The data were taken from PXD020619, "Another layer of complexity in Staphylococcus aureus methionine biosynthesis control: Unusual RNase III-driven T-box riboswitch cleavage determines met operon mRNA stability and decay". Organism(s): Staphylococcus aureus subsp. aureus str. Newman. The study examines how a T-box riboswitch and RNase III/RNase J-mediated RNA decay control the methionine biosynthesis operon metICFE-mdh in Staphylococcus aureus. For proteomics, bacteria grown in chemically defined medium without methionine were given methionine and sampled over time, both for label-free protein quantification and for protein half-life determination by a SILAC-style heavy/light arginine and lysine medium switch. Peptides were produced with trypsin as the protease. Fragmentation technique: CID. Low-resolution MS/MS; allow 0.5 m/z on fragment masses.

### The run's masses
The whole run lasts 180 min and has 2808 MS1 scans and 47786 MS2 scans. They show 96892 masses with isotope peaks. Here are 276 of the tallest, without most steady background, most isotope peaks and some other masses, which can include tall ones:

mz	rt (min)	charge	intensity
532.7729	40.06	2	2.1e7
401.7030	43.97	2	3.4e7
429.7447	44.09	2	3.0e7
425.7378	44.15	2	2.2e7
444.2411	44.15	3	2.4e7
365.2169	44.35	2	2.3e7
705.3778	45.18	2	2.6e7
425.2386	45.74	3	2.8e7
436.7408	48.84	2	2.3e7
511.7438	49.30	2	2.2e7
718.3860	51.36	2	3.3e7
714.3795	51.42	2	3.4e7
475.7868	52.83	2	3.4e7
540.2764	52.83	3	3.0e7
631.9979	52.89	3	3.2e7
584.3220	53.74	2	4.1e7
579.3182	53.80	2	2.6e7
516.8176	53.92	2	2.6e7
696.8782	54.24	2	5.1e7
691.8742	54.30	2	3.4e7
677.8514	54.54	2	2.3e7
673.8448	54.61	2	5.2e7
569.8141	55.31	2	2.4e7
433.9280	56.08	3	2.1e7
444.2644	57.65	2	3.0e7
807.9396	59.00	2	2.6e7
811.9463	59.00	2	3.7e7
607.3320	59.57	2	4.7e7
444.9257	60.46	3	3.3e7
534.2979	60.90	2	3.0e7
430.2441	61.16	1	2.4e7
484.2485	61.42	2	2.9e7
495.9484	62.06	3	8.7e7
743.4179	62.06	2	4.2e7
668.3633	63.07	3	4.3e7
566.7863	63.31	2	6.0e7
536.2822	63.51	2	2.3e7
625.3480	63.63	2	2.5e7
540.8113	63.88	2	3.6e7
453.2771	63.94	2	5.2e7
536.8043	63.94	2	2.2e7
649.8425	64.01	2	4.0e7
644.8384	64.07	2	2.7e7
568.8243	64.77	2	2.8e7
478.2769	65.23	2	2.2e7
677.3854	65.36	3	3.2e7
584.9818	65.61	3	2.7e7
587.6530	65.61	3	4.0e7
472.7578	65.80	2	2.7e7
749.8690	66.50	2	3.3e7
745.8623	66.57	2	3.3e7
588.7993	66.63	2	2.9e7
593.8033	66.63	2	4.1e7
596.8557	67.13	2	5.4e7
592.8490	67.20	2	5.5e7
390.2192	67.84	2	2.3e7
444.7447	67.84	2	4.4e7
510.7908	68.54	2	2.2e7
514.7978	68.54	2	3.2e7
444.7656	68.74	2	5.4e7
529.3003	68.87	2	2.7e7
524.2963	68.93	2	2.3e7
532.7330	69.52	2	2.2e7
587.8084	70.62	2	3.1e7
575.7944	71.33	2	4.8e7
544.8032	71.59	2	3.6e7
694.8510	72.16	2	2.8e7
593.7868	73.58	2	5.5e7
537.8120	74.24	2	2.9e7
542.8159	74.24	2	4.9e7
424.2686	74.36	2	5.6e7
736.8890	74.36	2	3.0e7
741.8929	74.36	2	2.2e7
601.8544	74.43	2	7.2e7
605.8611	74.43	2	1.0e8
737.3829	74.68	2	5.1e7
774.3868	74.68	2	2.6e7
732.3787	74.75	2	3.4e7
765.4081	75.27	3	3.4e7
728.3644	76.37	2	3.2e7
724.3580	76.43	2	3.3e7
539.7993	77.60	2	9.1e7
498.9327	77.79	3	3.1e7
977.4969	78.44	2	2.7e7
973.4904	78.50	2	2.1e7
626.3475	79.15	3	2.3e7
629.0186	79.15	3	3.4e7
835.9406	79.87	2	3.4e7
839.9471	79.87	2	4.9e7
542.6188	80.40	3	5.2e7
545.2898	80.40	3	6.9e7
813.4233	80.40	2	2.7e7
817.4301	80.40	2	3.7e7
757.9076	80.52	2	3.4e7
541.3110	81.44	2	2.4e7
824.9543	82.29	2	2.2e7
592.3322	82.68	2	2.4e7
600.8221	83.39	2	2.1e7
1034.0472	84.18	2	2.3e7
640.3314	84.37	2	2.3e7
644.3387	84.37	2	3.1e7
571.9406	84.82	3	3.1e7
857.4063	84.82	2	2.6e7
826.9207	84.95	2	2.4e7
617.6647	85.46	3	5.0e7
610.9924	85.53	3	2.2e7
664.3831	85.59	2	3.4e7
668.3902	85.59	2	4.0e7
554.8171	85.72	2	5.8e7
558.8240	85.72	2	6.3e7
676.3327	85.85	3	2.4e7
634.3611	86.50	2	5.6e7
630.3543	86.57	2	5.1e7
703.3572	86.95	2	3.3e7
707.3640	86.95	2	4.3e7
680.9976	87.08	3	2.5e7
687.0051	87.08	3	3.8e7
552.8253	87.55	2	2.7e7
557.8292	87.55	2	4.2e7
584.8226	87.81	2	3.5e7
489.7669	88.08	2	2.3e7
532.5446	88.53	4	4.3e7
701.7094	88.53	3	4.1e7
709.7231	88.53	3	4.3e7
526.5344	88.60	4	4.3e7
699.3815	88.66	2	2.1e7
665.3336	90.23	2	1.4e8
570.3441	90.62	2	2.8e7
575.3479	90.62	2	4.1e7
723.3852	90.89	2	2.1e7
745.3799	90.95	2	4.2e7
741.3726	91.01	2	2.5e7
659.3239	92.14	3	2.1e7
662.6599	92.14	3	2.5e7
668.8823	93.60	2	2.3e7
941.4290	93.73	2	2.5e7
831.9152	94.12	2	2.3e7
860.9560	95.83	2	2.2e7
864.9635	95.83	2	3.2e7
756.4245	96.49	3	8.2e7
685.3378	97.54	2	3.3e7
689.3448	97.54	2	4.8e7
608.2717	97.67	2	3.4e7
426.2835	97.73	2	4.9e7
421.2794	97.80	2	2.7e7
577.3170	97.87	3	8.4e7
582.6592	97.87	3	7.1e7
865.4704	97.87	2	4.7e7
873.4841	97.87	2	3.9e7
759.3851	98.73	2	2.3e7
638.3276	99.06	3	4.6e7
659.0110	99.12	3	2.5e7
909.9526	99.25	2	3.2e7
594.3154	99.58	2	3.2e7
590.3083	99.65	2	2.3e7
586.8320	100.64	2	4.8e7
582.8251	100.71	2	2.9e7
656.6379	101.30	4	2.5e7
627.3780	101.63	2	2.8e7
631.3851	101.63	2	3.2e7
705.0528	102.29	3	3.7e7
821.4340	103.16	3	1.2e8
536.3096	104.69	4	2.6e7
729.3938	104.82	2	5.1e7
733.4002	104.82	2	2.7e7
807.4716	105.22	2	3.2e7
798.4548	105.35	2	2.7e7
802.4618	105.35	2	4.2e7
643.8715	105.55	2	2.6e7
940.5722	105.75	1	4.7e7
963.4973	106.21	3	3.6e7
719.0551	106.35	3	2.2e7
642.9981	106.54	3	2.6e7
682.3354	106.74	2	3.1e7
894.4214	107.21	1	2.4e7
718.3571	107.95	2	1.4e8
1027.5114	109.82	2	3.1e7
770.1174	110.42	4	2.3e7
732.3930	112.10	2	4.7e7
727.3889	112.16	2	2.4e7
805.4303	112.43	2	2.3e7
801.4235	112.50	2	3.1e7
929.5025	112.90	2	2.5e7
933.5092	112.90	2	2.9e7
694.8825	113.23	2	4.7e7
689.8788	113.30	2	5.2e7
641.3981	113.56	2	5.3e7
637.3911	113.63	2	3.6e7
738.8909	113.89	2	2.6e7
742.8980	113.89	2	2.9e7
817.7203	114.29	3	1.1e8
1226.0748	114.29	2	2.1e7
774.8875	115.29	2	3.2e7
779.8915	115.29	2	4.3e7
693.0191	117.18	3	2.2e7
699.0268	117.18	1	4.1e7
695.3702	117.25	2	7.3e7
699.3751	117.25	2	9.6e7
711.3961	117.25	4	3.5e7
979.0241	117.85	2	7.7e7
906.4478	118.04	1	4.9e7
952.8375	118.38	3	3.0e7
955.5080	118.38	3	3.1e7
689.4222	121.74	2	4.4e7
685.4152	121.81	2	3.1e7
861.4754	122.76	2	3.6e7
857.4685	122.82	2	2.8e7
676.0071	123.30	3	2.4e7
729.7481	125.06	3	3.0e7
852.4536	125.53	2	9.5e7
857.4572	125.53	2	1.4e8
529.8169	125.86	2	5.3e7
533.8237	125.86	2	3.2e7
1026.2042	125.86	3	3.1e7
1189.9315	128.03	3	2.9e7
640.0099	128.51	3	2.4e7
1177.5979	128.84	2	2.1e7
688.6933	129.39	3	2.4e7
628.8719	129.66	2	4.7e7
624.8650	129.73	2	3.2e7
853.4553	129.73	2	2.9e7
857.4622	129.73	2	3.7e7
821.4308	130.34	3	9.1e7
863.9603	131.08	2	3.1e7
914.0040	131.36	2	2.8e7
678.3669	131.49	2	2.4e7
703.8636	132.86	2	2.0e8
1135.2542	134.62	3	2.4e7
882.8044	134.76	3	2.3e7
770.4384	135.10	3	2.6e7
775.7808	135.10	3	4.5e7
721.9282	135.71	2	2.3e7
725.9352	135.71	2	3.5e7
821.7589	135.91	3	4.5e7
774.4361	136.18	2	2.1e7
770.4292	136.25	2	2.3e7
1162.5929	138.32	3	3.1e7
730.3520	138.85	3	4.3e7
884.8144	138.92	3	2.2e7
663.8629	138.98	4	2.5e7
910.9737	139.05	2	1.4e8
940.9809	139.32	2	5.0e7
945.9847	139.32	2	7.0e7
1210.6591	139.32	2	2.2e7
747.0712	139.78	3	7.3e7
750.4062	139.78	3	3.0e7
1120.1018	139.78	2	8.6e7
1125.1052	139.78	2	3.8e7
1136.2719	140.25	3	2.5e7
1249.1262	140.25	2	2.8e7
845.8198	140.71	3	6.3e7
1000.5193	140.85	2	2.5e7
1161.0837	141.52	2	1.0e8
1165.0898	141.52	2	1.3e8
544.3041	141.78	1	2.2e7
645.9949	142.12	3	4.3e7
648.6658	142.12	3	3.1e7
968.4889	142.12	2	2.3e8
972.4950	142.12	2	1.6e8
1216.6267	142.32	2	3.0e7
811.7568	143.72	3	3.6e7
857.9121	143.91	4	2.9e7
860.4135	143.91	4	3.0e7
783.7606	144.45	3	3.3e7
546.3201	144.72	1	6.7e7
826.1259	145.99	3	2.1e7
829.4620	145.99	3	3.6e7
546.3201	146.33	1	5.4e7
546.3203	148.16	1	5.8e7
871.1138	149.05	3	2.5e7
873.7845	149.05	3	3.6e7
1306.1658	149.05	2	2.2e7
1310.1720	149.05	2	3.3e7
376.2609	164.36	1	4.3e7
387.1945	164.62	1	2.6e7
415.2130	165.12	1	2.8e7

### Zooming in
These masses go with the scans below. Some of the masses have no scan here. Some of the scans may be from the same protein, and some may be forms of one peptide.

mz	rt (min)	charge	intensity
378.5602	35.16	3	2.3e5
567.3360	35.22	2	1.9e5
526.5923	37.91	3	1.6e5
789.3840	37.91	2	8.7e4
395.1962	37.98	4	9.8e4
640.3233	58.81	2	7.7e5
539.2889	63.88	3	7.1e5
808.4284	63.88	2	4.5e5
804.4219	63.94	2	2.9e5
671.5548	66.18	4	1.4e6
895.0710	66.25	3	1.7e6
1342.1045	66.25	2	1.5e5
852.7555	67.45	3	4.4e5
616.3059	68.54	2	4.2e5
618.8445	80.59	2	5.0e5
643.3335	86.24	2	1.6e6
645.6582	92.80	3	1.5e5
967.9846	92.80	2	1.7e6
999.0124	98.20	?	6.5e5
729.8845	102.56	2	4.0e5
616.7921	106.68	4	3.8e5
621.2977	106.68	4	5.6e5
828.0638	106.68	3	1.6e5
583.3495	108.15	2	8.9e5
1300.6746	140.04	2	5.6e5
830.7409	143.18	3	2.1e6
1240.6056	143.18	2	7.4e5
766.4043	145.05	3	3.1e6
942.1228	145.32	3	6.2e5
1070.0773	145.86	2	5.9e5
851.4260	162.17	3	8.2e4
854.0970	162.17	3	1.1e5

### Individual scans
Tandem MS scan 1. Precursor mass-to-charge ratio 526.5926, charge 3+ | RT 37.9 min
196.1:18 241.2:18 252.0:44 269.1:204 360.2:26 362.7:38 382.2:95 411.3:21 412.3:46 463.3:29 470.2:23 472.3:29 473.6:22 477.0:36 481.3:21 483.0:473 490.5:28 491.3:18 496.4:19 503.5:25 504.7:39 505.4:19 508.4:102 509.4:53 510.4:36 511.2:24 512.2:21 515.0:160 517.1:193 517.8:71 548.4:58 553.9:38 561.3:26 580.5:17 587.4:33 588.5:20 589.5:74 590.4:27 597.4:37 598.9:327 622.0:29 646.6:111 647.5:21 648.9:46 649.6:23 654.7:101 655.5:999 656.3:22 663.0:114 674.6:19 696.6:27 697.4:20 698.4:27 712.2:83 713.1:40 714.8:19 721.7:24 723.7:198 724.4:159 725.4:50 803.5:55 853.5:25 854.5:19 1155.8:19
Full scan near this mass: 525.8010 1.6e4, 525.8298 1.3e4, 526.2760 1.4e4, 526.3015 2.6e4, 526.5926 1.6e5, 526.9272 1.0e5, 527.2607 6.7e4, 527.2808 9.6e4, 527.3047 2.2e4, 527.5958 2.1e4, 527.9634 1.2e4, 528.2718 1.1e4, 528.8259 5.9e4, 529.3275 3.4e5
What it could be:
1) MHITNQEHDAFVK[+8.0142] | 99%
Source protein: Lipid II:glycine glycyltransferase (femX, P0C1Q0)
Interpreted peaks:
b2	269.1
y6²⁺	362.7
b3	382.2
y4	472.3
y9²⁺	548.4
b9²⁺	553.9
y5	587.4
b10²⁺	589.5
b5	597.4
y10²⁺	598.9
y11-H2O²⁺	646.6
y11²⁺	655.5
b11²⁺	663.0
b12²⁺	712.2
y12²⁺	723.7
y6	724.4
y7	853.5

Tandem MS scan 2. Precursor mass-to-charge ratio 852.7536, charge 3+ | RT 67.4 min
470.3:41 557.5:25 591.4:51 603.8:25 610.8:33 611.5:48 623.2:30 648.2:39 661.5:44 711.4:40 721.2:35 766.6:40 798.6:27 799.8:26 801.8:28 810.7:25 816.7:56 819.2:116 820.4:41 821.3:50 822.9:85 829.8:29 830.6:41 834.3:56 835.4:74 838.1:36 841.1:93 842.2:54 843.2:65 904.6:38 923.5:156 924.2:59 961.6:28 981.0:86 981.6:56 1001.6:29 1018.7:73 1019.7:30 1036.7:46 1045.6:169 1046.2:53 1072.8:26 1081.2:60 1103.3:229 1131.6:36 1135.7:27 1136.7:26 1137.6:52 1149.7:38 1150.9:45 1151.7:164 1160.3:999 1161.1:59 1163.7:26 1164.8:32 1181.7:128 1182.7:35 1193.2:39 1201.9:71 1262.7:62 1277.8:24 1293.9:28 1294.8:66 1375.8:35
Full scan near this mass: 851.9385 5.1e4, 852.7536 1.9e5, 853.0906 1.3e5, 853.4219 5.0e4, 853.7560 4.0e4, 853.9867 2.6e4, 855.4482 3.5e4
What it could be:
1) TK[+8.0142]NDEDYSSTILYNNEK[+8.0142]ELQK[+8.0142] | 99%
Source protein: ATP-dependent zinc metalloprotease FtsH (ftsH, A0A0H3KEJ6)
Interpreted peaks:
y10²⁺	648.2
y5	661.5
b6	711.4
y13²⁺	798.6
y20³⁺	819.2
y7	904.6
y15²⁺	923.5
y16²⁺	981.0
y8	1018.7
y8 13C	1019.7
y17²⁺	1045.6
b18²⁺	1081.2
y18²⁺	1103.3
b19²⁺	1137.6
b10	1149.7
y19²⁺	1160.3
y9	1181.7
y9 13C	1182.7
b20²⁺	1201.9
b11	1262.7
y10	1294.8
b12	1375.8

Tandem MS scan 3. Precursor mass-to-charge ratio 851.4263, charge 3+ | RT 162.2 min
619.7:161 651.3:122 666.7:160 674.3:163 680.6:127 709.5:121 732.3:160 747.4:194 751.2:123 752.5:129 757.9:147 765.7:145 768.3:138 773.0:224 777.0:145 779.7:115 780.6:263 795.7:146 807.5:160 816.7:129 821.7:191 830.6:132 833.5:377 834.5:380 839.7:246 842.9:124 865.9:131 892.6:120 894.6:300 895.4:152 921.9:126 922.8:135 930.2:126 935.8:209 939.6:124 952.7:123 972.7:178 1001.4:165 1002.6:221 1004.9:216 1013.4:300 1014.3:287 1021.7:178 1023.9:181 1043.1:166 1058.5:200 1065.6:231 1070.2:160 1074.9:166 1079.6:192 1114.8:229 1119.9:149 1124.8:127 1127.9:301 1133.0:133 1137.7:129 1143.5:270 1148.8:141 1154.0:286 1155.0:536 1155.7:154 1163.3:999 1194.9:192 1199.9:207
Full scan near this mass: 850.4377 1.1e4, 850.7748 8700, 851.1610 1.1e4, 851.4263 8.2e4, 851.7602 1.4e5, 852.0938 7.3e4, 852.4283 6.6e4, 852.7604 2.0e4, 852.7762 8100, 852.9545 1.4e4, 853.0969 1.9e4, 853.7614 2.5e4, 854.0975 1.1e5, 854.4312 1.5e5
What it could be:
1) NIADILEMTVEEATQFFENIPK | 90%
Source protein: UvrABC system protein A (uvrA, P63382)
Interpreted peaks:
y6	747.4
y15²⁺	892.6
y7	894.6
y7 13C	895.4
b9	1001.4
y17²⁺	1013.4
y18²⁺	1070.2
y19²⁺	1127.9
b20²⁺	1155.0
y20²⁺	1163.3

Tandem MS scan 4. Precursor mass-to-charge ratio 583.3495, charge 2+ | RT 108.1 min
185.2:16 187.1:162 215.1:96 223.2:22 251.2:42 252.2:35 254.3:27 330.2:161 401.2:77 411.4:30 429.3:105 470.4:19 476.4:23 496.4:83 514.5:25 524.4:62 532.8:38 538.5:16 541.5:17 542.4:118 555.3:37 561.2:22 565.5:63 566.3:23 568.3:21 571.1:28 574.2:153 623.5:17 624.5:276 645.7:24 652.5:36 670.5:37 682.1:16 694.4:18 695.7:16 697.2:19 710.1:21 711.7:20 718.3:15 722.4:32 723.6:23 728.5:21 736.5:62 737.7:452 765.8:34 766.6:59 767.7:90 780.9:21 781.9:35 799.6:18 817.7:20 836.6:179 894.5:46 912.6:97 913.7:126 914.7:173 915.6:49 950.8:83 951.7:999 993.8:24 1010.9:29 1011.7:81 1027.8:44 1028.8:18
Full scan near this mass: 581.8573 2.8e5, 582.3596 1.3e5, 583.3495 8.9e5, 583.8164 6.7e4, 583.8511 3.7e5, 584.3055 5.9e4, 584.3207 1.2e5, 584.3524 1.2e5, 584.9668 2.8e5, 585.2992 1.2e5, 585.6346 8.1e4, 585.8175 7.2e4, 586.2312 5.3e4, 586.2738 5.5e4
What it could be:
1) TLDVLQEIVK[+8.0142] | 99%
Source protein: Sigma factor sigB regulation protein (rsbU, A0A0H3KE27)
Interpreted peaks:
a2	187.1
b2	215.1
y2	254.3
b3	330.2
a4	401.2
b4-H2O	411.4
b4	429.3
y8²⁺	476.4
y4	496.4
b5-H2O	524.4
b5	542.4
precursor-H2O²⁺	574.2
y5	624.5
b6-H2O	652.5
b6	670.5
y6	737.7
y7	836.6
b8-H2O	894.5
b8	912.6
y8	951.7
b9	1011.7

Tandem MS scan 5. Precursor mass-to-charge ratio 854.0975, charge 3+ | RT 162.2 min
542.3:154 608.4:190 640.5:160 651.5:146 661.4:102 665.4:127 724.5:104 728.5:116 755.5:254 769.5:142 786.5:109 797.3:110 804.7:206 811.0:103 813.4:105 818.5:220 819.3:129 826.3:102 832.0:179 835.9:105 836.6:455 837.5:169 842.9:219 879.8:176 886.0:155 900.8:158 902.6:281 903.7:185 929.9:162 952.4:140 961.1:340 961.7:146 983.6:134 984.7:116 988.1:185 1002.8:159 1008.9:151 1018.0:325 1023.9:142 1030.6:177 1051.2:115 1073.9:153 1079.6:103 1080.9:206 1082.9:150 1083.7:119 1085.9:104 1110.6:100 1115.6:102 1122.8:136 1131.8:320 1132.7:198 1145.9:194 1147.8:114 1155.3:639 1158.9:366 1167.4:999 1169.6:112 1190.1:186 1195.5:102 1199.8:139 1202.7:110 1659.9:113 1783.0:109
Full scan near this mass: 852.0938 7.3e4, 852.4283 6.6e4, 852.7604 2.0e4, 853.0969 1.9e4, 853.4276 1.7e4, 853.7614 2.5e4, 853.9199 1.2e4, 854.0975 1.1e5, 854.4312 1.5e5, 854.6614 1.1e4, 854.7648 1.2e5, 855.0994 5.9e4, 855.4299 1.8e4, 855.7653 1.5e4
Compared with scan 3, the neutral mass is about 8.01 Da heavier. The peaks in common include scan 3's b20²⁺. Moved by the same mass, divided by the ion's charge: that scan's y6 to 755.5, y7 to 902.6, y20²⁺ to 1167.4.
What it could be:
1) NIADILEMTVEEATQFFENIPK[+8.0142] | 99%
Source protein: UvrABC system protein A (uvrA, P63382)
Interpreted peaks:
y5	608.4
b6	640.5
y6	755.5
b7	769.5
y7	902.6
y16²⁺	961.1
b9-H2O	983.6
y8	1030.6
y19-H2O²⁺	1122.8
y9 or y19²⁺	1131.8
b20²⁺	1155.3
y20²⁺	1167.4
y10	1202.7

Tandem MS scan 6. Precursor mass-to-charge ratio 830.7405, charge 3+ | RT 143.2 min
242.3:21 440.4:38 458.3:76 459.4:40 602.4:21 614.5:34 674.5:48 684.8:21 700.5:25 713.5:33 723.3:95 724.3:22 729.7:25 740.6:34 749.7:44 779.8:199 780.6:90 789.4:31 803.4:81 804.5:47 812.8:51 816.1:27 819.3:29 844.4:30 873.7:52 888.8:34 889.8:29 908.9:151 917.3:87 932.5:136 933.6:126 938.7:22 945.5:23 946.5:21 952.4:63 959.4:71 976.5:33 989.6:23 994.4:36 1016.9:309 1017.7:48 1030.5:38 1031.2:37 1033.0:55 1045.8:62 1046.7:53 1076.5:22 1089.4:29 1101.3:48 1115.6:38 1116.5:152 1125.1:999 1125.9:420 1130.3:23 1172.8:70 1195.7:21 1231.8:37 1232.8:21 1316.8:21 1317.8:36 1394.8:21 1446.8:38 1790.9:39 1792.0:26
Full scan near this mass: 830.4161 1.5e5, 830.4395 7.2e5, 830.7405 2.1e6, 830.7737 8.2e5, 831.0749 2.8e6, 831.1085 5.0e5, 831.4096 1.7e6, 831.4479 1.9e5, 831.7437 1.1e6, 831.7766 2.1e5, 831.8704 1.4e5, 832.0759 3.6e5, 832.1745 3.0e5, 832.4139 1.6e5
What it could be:
1) DSEVLNSTFGC[+57.0215]DPLEIVQTISR[+10.0083] | 45%
Source protein: Uncharacterized protein (NWMN_1739, A0A0H3KDJ8), if the peptide is right
Interpreted peaks:
y5	614.5
y6	713.5
y13²⁺	749.7
y15²⁺	873.7
y16-NH3²⁺	908.9
y16²⁺	917.3
b9-NH3	976.5
y18²⁺	1030.5

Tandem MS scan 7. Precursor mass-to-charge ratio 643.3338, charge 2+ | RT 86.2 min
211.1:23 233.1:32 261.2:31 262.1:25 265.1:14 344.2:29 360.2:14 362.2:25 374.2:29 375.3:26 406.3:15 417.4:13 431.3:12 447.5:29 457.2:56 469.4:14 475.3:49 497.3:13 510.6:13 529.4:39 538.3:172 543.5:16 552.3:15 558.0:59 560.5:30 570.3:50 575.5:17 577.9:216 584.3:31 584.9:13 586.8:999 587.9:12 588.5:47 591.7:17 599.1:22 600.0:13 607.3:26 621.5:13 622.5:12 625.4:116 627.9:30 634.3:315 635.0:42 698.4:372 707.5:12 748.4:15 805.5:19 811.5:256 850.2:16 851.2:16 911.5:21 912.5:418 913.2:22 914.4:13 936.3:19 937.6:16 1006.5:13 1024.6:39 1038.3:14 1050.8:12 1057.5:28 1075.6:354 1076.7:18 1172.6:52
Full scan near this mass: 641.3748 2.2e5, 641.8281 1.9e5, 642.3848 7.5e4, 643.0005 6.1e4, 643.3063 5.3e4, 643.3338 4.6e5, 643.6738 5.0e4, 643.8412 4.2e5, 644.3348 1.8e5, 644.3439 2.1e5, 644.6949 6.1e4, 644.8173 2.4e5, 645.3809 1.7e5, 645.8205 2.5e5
What it could be:
1) LPYTLC[+57.0215]YISR | 99%
Source protein: Lipid II:glycine glycyltransferase (femX, P0C1Q0)
Interpreted peaks:
b2	211.1
b3	374.2
y3	375.3
b4-H2O	457.2
b4	475.3
y8-H2O²⁺	529.4
y4	538.3
a5	560.5
b5-H2O	570.3
y9-H2O²⁺	577.9
y9²⁺	586.8
b5	588.5
precursor-H2O²⁺	634.3
y5	698.4
y6	811.5
b7	911.5
y7	912.5
b8	1024.6
y8-H2O	1057.5
y8	1075.6
y8 13C	1076.7
y9	1172.6

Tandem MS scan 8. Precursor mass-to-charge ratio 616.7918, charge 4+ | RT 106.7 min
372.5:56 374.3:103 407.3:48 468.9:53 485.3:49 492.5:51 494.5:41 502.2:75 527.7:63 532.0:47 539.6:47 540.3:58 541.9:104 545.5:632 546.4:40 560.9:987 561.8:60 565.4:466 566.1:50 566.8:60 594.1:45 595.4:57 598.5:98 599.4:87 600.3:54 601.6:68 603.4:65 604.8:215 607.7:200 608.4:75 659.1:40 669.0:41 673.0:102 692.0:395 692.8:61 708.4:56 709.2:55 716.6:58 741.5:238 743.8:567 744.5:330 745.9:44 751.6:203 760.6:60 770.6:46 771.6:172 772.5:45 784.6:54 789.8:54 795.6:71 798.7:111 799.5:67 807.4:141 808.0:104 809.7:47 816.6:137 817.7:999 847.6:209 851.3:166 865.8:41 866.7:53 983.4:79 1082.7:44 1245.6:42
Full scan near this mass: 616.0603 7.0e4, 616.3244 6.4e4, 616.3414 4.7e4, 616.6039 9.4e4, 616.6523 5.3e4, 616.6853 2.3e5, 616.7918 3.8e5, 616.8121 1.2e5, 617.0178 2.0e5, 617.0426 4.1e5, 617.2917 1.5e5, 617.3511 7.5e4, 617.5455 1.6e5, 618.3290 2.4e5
What it could be:
1) IEMHFLPDVYVPC[+57.0215]EVC[+57.0215]DGKR | 99%
Source protein: UvrABC system protein A (uvrA, P63382)
Interpreted peaks:
b3	374.3
b9²⁺	541.9
y9²⁺	560.9
y14³⁺	565.4
b11²⁺	673.0
y11²⁺	692.0
y12²⁺ or y18³⁺	741.5
b6	771.6
b6 13C	772.5
y14²⁺	847.6
b9	1082.7
b10	1245.6

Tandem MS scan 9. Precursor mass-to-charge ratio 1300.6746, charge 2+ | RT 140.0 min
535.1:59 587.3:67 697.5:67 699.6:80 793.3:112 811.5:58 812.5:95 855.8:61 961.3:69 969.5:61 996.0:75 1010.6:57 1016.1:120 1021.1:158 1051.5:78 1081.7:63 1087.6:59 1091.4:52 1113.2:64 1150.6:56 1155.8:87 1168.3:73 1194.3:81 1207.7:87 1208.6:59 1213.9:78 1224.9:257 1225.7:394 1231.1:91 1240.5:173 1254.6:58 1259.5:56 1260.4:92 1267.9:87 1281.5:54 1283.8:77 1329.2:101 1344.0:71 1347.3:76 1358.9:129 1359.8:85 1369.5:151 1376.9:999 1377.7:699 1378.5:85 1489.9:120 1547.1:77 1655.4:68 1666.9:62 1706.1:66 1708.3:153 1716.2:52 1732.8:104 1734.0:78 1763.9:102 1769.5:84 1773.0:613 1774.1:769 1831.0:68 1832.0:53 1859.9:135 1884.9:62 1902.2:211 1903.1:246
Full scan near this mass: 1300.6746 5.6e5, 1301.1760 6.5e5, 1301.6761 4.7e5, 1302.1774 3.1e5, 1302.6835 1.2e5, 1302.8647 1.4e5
What it could be:
1) TLNEGAIEPWIPTSSDFYPTLLK[+8.0142] | 60%
Source protein: UvrABC system protein A (uvrA, P63382), if the peptide is right
Interpreted peaks:
b7	699.6
b8-NH3	811.5
b11-NH3	1207.7
b11-NH3 13C	1208.6
b11	1224.9
y12	1376.9
y12 13C	1377.7
y13	1489.9
y15	1773.0
y15 13C	1774.1
a17	1831.0
y16	1902.2
y16 13C	1903.1

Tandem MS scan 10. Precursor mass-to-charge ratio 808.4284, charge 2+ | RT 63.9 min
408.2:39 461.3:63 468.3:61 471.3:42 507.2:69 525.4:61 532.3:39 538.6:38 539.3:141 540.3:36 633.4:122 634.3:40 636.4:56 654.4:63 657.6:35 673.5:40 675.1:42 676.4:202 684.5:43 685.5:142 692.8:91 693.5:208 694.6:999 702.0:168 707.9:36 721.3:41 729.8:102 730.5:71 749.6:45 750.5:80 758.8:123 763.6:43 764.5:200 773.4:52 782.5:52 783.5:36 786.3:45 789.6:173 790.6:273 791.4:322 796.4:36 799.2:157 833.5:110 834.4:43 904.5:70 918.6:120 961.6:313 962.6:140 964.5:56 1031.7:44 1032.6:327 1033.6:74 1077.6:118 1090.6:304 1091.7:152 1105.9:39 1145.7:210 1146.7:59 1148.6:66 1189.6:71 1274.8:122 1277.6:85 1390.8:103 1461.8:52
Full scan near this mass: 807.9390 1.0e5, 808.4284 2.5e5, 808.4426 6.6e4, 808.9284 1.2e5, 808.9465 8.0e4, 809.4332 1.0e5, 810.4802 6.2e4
What it could be:
1) VNQELNELHAEIAK[+8.0142] | 99%
Source protein: Lipid II:glycine glycyltransferase (femX, P0C1Q0)
Interpreted peaks:
y4	468.3
b4	471.3
y5	539.3
y5 13C	540.3
y6	676.4
y12²⁺	702.0
y7	789.6
y8	918.6
y9	1032.6
y9 13C	1033.6
b9	1077.6
y10	1145.7
y10 13C	1146.7
b10	1148.6
y11	1274.8
b11	1277.6
b12	1390.8
b13	1461.8

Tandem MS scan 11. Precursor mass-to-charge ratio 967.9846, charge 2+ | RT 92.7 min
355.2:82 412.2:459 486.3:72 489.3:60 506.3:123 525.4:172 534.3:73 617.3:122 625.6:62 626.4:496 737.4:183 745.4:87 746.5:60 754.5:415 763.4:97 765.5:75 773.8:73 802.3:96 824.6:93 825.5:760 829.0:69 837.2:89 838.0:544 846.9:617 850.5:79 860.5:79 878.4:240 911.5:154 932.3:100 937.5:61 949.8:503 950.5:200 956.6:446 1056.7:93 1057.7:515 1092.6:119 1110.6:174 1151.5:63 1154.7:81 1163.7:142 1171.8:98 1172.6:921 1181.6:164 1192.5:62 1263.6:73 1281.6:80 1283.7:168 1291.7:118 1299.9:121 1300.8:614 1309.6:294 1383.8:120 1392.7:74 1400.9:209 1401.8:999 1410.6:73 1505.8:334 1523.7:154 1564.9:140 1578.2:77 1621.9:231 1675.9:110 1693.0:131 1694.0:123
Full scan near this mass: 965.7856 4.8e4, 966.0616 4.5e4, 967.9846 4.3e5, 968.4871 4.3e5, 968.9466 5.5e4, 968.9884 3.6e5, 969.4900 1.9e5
What it could be:
1) IEAGYTQDTMAQTIGLSK[+8.0142] | 99%
Source protein: Uncharacterized protein (NWMN_1739, A0A0H3KDJ8)
Interpreted peaks:
y3	355.2
y4	412.2
a5	506.3
y5	525.4
b5	534.3
b6-H2O	617.3
y6	626.4
y7-NH3	737.4
b7-H2O	745.4
y7	754.5
b7	763.4
y8	825.5
y16-H2O²⁺	838.0
y16²⁺	846.9
a8	850.5
b8-H2O	860.5
b8	878.4
y17²⁺	911.5
y9	956.6
y10	1057.7
b10-H2O	1092.6
b10	1110.6
y11-H2O	1154.7
y11	1172.6
b11	1181.6
a12	1281.6
y12-NH3	1283.7
b12-H2O	1291.7
y12	1300.8
b12	1309.6
y13-H2O	1383.8
b13-H2O	1392.7
y13	1401.8
b13	1410.6
b14-H2O	1505.8
b14	1523.7
y14	1564.9
y15	1621.9
b16-H2O or y16-NH3	1675.9
y16	1693.0
y16 13C	1694.0

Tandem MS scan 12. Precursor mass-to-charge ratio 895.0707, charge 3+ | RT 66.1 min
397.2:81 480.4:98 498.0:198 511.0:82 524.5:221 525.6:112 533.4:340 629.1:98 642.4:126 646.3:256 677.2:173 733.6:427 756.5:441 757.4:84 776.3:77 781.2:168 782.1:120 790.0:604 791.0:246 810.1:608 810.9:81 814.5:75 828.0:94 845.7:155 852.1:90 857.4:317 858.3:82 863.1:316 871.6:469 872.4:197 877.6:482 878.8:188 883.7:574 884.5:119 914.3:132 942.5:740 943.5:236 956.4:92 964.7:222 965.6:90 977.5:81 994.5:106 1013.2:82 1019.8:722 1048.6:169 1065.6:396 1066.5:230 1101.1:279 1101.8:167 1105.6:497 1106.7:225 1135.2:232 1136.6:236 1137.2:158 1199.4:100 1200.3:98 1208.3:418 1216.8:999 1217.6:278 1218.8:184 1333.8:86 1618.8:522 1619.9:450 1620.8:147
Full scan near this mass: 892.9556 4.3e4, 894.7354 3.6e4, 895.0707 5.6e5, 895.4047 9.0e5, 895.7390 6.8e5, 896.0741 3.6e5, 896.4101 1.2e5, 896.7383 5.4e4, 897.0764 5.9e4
What it could be:
1) NHC[+57.0215]AYPNHAPTSDIYWNNIETR[+10.0083] | 99%
Source protein: Uncharacterized protein (NWMN_1739, A0A0H3KDJ8)
Interpreted peaks:
y3-H2O	397.2
b8²⁺	498.0
b9²⁺	533.4
y5	642.4
b5	646.3
b13²⁺	733.6
y6	756.5
y6 13C	757.4
b14²⁺	790.0
y13²⁺	810.1
y14²⁺	845.7
b7	857.4
b7 13C	858.3
b15²⁺	871.6
y15²⁺	914.3
y7	942.5
y7 13C	943.5
b16²⁺	964.7
b8-NH3	977.5
b8	994.5
y17²⁺	1019.8
b9	1065.6
b9 13C	1066.5
y18²⁺	1101.1
y8	1105.6
y8 13C	1106.7
b19²⁺	1135.2
y19²⁺	1136.6
b20²⁺	1199.4
y20²⁺	1216.8
y10	1333.8
y13	1618.8
y13 13C	1619.9

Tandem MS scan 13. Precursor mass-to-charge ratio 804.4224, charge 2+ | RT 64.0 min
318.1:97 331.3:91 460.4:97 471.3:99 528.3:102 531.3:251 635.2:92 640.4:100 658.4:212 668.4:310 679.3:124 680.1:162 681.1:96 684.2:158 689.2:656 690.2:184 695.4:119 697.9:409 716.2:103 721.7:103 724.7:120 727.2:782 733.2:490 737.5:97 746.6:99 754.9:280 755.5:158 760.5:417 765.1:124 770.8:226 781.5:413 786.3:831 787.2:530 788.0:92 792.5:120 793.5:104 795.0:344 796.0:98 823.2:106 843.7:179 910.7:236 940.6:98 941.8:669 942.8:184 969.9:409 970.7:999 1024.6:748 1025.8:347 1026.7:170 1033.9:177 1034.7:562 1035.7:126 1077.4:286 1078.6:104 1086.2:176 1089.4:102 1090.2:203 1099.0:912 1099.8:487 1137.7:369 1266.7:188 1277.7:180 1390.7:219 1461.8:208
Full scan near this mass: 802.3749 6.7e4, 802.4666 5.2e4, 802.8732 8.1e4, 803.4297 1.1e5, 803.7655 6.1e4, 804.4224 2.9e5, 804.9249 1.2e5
Relative to scan 10, this peptide measures about 8.01 Da lighter. Recurring here: that scan's b4, b9, b11, b12 and b13. Shifted by that mass: scan 10's y4 to 460.4, y5 to 531.3, y6 to 668.4, y7 to 781.5, y8 to 910.7.
What it could be:
1) VNQELNELHAEIAK | 99%
Source protein: Lipid II:glycine glycyltransferase (femX, P0C1Q0)
Interpreted peaks:
y3	331.3
y4	460.4
b4	471.3
y5	531.3
y6	668.4
y12²⁺	697.9
y13²⁺	754.9
y7	781.5
precursor-H2O²⁺	795.0
y8	910.7
b8	940.6
y9	1024.6
y9 13C	1025.8
b9	1077.4
b9 13C	1078.6
y10	1137.7
y11	1266.7
b11	1277.7
b12	1390.7
b13	1461.8

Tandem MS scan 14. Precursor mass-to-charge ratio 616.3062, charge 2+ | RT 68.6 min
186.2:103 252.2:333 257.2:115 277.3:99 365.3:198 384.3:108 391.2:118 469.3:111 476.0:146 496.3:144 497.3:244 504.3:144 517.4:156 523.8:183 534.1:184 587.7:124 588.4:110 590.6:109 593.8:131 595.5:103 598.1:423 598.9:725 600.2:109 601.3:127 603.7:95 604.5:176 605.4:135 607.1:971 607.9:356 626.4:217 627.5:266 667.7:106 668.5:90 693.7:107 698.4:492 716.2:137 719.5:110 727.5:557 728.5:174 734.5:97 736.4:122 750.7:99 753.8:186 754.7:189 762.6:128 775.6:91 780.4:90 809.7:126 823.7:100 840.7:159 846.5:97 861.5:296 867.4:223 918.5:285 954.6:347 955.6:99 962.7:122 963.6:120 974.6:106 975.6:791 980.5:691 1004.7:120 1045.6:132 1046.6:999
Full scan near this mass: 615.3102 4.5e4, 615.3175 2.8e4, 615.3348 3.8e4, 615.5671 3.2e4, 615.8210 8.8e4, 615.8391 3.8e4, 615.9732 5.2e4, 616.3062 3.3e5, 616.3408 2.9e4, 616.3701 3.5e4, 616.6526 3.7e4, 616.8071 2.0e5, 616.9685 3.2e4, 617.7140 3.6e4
What it could be:
1) GQAGGYAMMLPK[+8.0142] | 99%
Source protein: ATP-dependent zinc metalloprotease FtsH (ftsH, A0A0H3KEJ6)
Interpreted peaks:
b2	186.2
y2	252.2
b3	257.2
y3	365.3
y4	496.3
y10²⁺	523.8
precursor-H2O²⁺	607.1
y5	627.5
y6	698.4
b8	736.4
y7	861.5
b9	867.4
y8	918.5
y9	975.6
b10	980.5
y10	1046.6

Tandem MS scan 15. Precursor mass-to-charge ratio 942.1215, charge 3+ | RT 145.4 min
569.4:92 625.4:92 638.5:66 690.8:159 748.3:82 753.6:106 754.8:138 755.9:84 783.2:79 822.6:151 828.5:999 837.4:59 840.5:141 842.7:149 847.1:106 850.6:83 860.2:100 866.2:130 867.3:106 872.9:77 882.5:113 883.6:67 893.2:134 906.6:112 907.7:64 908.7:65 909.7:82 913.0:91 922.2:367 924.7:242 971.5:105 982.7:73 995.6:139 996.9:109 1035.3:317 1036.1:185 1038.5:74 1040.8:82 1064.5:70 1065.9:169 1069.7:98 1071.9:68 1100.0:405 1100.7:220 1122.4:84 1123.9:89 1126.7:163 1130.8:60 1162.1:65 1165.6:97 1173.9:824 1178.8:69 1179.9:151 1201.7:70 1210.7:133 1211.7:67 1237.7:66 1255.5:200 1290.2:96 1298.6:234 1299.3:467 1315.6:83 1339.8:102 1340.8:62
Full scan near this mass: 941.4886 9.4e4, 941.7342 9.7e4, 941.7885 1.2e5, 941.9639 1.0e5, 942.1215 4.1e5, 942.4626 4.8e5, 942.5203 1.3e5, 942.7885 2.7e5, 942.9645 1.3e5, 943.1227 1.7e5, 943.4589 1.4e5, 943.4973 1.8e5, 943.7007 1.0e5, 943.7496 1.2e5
What it could be:
1) DISYFENIYDALHEDGDAELFLVK[+8.0142] | 90%
Source protein: Lipid II:glycine glycyltransferase (femX, P0C1Q0)
Interpreted peaks:
y12²⁺ or y18³⁺	690.8
y15²⁺	840.5
b14-H2O²⁺	847.1
y16²⁺	922.2
b18²⁺ or y18²⁺	1035.3
y20²⁺	1173.9
y21²⁺	1255.5
y22²⁺	1298.6

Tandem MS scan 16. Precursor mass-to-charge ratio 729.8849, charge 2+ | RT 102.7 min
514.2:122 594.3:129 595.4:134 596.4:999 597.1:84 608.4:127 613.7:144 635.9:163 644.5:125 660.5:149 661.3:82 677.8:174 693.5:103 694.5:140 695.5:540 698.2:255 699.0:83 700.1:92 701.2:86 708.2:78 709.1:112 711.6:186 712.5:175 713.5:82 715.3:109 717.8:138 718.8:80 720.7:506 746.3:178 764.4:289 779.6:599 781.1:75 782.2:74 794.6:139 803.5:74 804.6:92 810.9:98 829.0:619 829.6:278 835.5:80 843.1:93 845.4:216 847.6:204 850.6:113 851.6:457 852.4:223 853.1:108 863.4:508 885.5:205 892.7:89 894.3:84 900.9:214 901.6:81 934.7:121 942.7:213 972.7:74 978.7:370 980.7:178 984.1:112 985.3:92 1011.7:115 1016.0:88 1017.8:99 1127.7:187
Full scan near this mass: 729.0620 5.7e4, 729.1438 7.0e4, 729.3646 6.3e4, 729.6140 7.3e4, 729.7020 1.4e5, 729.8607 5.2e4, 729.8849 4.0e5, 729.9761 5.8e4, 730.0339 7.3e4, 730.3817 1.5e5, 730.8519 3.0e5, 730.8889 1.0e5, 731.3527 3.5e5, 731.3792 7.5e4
What it could be:
1) TMVFEGVVPNISR[+10.0083] | 99%
Source protein: UvrABC system protein A (uvrA, P63382)
Interpreted peaks:
y5	596.4
b5	608.4
y6	695.5
precursor-H2O²⁺	720.7
b7	764.4
y7	794.6
y8	851.6
b8	863.4
y9	980.7
y10	1127.7

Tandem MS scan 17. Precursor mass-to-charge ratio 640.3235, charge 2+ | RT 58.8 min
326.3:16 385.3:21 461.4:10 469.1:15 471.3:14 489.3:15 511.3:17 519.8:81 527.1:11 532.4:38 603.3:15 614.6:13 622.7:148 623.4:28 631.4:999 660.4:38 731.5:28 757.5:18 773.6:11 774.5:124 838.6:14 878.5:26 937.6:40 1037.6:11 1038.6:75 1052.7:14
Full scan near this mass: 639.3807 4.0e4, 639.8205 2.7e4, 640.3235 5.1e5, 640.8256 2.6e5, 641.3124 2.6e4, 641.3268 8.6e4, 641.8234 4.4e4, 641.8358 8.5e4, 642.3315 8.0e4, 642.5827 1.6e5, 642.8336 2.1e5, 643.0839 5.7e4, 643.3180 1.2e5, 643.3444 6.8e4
What it could be:
1) QLTYNQFTEK[+8.0142] | 99%
Source protein: ATP-dependent zinc metalloprotease FtsH (ftsH, A0A0H3KEJ6)
Interpreted peaks:
b3-NH3	326.3
y3	385.3
b4-NH3	489.3
y8²⁺	519.8
y4	532.4
precursor-H2O²⁺	631.4
y5	660.4
b6-NH3	731.5
y6	774.5
b7-NH3	878.5
y7	937.6
y8	1038.6

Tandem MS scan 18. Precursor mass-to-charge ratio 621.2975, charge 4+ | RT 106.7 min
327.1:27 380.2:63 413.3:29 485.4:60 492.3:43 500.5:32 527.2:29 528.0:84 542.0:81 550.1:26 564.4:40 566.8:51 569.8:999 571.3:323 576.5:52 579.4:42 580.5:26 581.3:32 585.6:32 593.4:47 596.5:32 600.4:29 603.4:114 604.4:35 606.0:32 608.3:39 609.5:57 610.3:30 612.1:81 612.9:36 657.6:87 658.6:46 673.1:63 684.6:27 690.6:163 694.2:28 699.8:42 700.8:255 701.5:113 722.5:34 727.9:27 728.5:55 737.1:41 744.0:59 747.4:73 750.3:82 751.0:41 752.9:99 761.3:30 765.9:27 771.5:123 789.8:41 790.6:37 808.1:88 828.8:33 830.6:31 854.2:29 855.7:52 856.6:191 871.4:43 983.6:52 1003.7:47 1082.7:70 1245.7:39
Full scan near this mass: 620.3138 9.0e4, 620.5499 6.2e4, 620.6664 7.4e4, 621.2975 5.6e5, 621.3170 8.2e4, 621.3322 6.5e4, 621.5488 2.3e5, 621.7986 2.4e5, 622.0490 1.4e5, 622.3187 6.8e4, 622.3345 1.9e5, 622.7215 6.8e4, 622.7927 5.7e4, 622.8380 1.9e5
Compared with scan 8, the neutral mass is about 18.02 Da heavier. The peaks in common include scan 8's b6, b9, b9²⁺, b10 and b11²⁺. Shifted by that mass, divided by the ion's charge: scan 8's y9²⁺ to 569.8, y11²⁺ to 700.8, y14²⁺ to 856.6, y14³⁺ to 571.3.
What it could be:
1) IEMHFLPDVYVPC[+57.0215]EVC[+57.0215]DGK[+8.0142]R[+10.0083] | 99%
Source protein: UvrABC system protein A (uvrA, P63382)
Interpreted peaks:
b9²⁺	542.0
y9²⁺	569.8
y14³⁺	571.3
y15-H2O³⁺ or y15-NH3³⁺	603.4
b11²⁺	673.1
y11²⁺	700.8
y12²⁺	750.3
b6	771.5
y13²⁺	808.1
y14²⁺	856.6
b8	983.6
b9	1082.7
b10	1245.7

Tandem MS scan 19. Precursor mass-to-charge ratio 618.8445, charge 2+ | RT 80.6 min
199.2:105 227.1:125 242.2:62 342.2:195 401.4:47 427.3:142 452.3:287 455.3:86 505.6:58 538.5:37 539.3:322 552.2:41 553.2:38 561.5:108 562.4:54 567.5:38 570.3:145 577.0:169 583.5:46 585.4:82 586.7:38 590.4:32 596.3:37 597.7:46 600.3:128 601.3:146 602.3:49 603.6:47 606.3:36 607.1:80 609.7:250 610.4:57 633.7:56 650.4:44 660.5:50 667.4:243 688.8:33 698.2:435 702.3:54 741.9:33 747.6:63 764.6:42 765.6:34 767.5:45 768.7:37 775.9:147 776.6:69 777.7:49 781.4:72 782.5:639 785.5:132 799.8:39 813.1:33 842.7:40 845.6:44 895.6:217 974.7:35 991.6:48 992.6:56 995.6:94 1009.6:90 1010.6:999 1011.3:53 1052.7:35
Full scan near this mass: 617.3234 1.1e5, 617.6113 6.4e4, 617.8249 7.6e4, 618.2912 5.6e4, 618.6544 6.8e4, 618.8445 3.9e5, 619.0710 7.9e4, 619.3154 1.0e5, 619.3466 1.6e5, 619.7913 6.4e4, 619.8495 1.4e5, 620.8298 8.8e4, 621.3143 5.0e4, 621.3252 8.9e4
What it could be:
1) IIDIDQSPIGR[+10.0083] | 99%
Source protein: UvrABC system protein A (uvrA, P63382)
Interpreted peaks:
a2	199.2
b2	227.1
y2	242.2
b3	342.2
a4	427.3
y4	452.3
b4	455.3
y5	539.3
b5	570.3
precursor-H2O²⁺	609.7
y6-NH3	650.4
y6	667.4
b7-H2O	767.5
y7	782.5
b7	785.5
y8	895.6
b9	995.6
y9	1010.6
b10	1052.7

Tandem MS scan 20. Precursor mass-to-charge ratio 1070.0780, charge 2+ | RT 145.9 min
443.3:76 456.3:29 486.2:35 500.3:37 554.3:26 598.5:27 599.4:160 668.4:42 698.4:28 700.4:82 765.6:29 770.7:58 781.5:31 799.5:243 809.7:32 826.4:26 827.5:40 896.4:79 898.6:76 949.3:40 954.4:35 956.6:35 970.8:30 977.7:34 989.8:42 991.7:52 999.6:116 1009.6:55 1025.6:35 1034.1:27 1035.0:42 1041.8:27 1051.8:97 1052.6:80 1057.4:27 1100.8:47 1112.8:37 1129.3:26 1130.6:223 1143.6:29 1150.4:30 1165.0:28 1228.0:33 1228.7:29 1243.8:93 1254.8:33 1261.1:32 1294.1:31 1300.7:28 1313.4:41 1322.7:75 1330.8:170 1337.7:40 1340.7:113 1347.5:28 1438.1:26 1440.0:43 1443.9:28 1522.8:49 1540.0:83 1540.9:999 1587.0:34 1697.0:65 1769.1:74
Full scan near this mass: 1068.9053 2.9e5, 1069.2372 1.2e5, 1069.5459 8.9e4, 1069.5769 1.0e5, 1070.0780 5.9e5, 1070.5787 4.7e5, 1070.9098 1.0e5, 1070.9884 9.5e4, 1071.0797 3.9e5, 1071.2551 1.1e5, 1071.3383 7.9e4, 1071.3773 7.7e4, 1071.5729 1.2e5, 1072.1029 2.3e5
What it could be:
1) GVDVDIPLSIMTVVTGVSGSGK[+8.0142] | 99%
Source protein: a variant or close relative of UvrABC system protein A (uvrA, P63382)
Interpreted peaks:
y5	443.3
b5	486.2
y7 or b6	599.4
a7	668.4
y8	700.4
y9	799.5
y17²⁺	827.5
b9	896.4
y10	898.6
b10-H2O	991.7
y11	999.6
b10	1009.6
y21²⁺	1041.8
y12	1130.6
y13	1243.8
b13-H2O	1322.7
y14	1330.8
b13	1340.7
b14	1440.0
y15	1443.9
y16	1540.9
b17	1697.0
y18	1769.1

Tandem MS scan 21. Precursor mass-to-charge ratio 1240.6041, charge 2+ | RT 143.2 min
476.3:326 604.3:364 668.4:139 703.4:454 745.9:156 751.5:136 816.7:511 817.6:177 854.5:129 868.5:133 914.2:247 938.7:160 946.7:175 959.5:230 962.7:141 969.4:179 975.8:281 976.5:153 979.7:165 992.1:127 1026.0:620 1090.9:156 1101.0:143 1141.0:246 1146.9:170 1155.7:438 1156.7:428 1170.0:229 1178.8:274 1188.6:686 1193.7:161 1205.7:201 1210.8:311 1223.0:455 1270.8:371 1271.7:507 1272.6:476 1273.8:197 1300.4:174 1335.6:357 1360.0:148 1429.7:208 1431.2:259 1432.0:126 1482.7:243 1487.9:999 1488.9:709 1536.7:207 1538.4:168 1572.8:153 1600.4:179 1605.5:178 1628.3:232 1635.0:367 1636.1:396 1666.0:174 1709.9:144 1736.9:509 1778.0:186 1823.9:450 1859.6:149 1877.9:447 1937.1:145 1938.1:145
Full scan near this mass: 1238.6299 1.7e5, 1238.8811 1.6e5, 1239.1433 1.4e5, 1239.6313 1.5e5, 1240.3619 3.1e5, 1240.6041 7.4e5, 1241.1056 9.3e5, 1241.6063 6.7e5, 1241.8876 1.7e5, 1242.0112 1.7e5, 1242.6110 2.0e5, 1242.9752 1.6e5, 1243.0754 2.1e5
What it could be:
1) DSEVLNSTFGC[+57.0215]DPLEIVQTISR | 99%
Source protein: Uncharacterized protein (NWMN_1739, A0A0H3KDJ8)
Interpreted peaks:
y4	476.3
y5	604.3
y6	703.4
y7	816.7
y7 13C	817.6
y15²⁺	868.5
y17²⁺	969.4
b9-H2O	975.8
b9-NH3	976.5
y10	1155.7
b11-NH3	1193.7
b11	1210.8
y11	1270.8
y13	1487.9
y13 13C	1488.9
y14	1635.0
y14 13C	1636.1
b16	1778.0
y17	1937.1
y17 13C	1938.1

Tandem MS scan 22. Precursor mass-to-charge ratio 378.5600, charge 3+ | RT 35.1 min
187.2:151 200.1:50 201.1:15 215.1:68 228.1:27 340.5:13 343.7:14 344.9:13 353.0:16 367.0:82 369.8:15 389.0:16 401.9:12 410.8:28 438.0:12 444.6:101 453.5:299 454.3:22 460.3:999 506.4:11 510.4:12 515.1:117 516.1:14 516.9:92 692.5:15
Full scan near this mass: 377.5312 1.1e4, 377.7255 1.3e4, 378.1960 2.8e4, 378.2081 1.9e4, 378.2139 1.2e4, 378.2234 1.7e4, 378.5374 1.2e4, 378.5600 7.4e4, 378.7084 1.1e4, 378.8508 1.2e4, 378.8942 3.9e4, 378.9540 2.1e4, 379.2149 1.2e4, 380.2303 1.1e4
What it could be:
1) TLVQIEK[+8.0142]ER[+10.0083] | 95%
Source protein: Uncharacterized protein (NWMN_1739, A0A0H3KDJ8)
Interpreted peaks:
a2	187.2
b2	215.1
y7²⁺	460.3
y8²⁺	516.9

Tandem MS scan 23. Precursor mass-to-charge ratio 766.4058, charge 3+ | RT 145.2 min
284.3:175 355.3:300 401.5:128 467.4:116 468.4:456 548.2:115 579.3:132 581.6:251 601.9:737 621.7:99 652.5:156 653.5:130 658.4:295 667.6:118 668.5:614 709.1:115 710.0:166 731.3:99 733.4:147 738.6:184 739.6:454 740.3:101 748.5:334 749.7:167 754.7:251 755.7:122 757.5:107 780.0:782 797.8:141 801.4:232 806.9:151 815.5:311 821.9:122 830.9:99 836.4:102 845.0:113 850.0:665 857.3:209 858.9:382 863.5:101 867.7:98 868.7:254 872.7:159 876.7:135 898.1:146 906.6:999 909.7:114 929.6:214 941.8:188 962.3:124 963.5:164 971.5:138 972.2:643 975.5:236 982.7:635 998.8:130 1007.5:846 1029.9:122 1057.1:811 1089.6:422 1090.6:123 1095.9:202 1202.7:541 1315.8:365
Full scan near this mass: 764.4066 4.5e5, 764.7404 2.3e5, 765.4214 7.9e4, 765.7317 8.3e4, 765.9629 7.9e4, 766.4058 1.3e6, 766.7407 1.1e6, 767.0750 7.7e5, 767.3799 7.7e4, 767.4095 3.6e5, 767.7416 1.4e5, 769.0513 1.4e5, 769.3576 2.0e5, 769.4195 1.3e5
What it could be:
1) TPGFSGADLENLLNEASLIAVR[+10.0083] | 99%
Source protein: ATP-dependent zinc metalloprotease FtsH (ftsH, A0A0H3KEJ6)
Interpreted peaks:
y2	284.3
y3	355.3
y4	468.4
y5	581.6
b12²⁺	601.9
b13²⁺	658.4
y6	668.5
b8	733.4
y7	739.6
b15²⁺	780.0
b16²⁺	815.5
b17-H2O²⁺	850.0
b17²⁺	858.9
y8	868.7
b18-H2O²⁺	906.6
b19²⁺	972.2
b10	975.5
y9	982.7
b20-H2O²⁺	998.8
b20²⁺	1007.5
b21²⁺	1057.1
b11	1089.6
b11 13C	1090.6
y10	1095.9
b12	1202.7
b13	1315.8

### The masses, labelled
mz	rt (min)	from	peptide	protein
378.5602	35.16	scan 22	TLVQIEK[+8.0142]ER[+10.0083]	Uncharacterized protein (A0A0H3KDJ8)
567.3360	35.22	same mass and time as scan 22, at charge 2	TLVQIEK[+8.0142]ER[+10.0083]	Uncharacterized protein (A0A0H3KDJ8)
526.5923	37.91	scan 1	MHITNQEHDAFVK[+8.0142]	femX
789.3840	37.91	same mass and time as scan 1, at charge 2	MHITNQEHDAFVK[+8.0142]	femX
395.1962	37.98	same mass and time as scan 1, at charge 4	MHITNQEHDAFVK[+8.0142]	femX
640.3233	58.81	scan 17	QLTYNQFTEK[+8.0142]	ftsH
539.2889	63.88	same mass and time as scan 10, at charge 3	VNQELNELHAEIAK[+8.0142]	femX
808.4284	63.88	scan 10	VNQELNELHAEIAK[+8.0142]	femX
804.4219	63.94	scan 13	VNQELNELHAEIAK	femX
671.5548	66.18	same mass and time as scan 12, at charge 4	NHC[+57.0215]AYPNHAPTSDIYWNNIETR[+10.0083]	Uncharacterized protein (A0A0H3KDJ8)
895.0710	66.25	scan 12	NHC[+57.0215]AYPNHAPTSDIYWNNIETR[+10.0083]	Uncharacterized protein (A0A0H3KDJ8)
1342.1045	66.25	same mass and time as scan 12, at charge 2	NHC[+57.0215]AYPNHAPTSDIYWNNIETR[+10.0083]	Uncharacterized protein (A0A0H3KDJ8)
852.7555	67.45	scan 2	TK[+8.0142]NDEDYSSTILYNNEK[+8.0142]ELQK[+8.0142]	ftsH
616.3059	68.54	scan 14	GQAGGYAMMLPK[+8.0142]	ftsH
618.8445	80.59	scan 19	IIDIDQSPIGR[+10.0083]	uvrA
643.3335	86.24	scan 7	LPYTLC[+57.0215]YISR	femX
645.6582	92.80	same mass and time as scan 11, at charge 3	IEAGYTQDTMAQTIGLSK[+8.0142]	Uncharacterized protein (A0A0H3KDJ8)
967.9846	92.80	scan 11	IEAGYTQDTMAQTIGLSK[+8.0142]	Uncharacterized protein (A0A0H3KDJ8)
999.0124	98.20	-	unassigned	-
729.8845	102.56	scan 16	TMVFEGVVPNISR[+10.0083]	uvrA
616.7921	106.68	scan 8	IEMHFLPDVYVPC[+57.0215]EVC[+57.0215]DGKR	uvrA
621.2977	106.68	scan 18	IEMHFLPDVYVPC[+57.0215]EVC[+57.0215]DGK[+8.0142]R[+10.0083]	uvrA
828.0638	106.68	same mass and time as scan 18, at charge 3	IEMHFLPDVYVPC[+57.0215]EVC[+57.0215]DGK[+8.0142]R[+10.0083]	uvrA
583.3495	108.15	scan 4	TLDVLQEIVK[+8.0142]	rsbU
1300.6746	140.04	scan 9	TLNEGAIEPWIPTSSDFYPTLLK[+8.0142] (uncertain)	uvrA, if the peptide is right
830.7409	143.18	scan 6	DSEVLNSTFGC[+57.0215]DPLEIVQTISR[+10.0083] (only a guess)	Uncharacterized protein (A0A0H3KDJ8), if the peptide is right
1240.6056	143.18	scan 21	DSEVLNSTFGC[+57.0215]DPLEIVQTISR	Uncharacterized protein (A0A0H3KDJ8)
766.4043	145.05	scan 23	TPGFSGADLENLLNEASLIAVR[+10.0083]	ftsH
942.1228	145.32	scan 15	DISYFENIYDALHEDGDAELFLVK[+8.0142]	femX
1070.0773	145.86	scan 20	GVDVDIPLSIMTVVTGVSGSGK[+8.0142]	a variant or close relative of uvrA
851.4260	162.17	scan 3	NIADILEMTVEEATQFFENIPK	uvrA
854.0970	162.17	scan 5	NIADILEMTVEEATQFFENIPK[+8.0142]	uvrA

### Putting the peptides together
- Scans 1, 7, 10, 13 and 15: 4 peptides of Lipid II:glycine glycyltransferase (femX, P0C1Q0). These scans cover residues 4-16, 65-74, 209-232 and 242-255 of its 421 residues.
- Scans 2, 14, 17 and 23: 4 peptides of ATP-dependent zinc metalloprotease FtsH (ftsH, A0A0H3KEJ6). These scans cover residues 34-43, 67-87, 366-387 and 453-464 of its 697 residues.
- Scans 3, 5, 8, 16, 18, 19 and 20: 5 peptides of UvrABC system protein A (uvrA, P63382) or of its close relatives. Scan 9 may belong here too.
- Scans 11, 12, 21 and 22: 4 peptides of Uncharacterized protein (NWMN_1739, A0A0H3KDJ8). These scans cover residues 19-36, 38-46 and 63-106 of its 154 residues. Scan 6 may belong here too.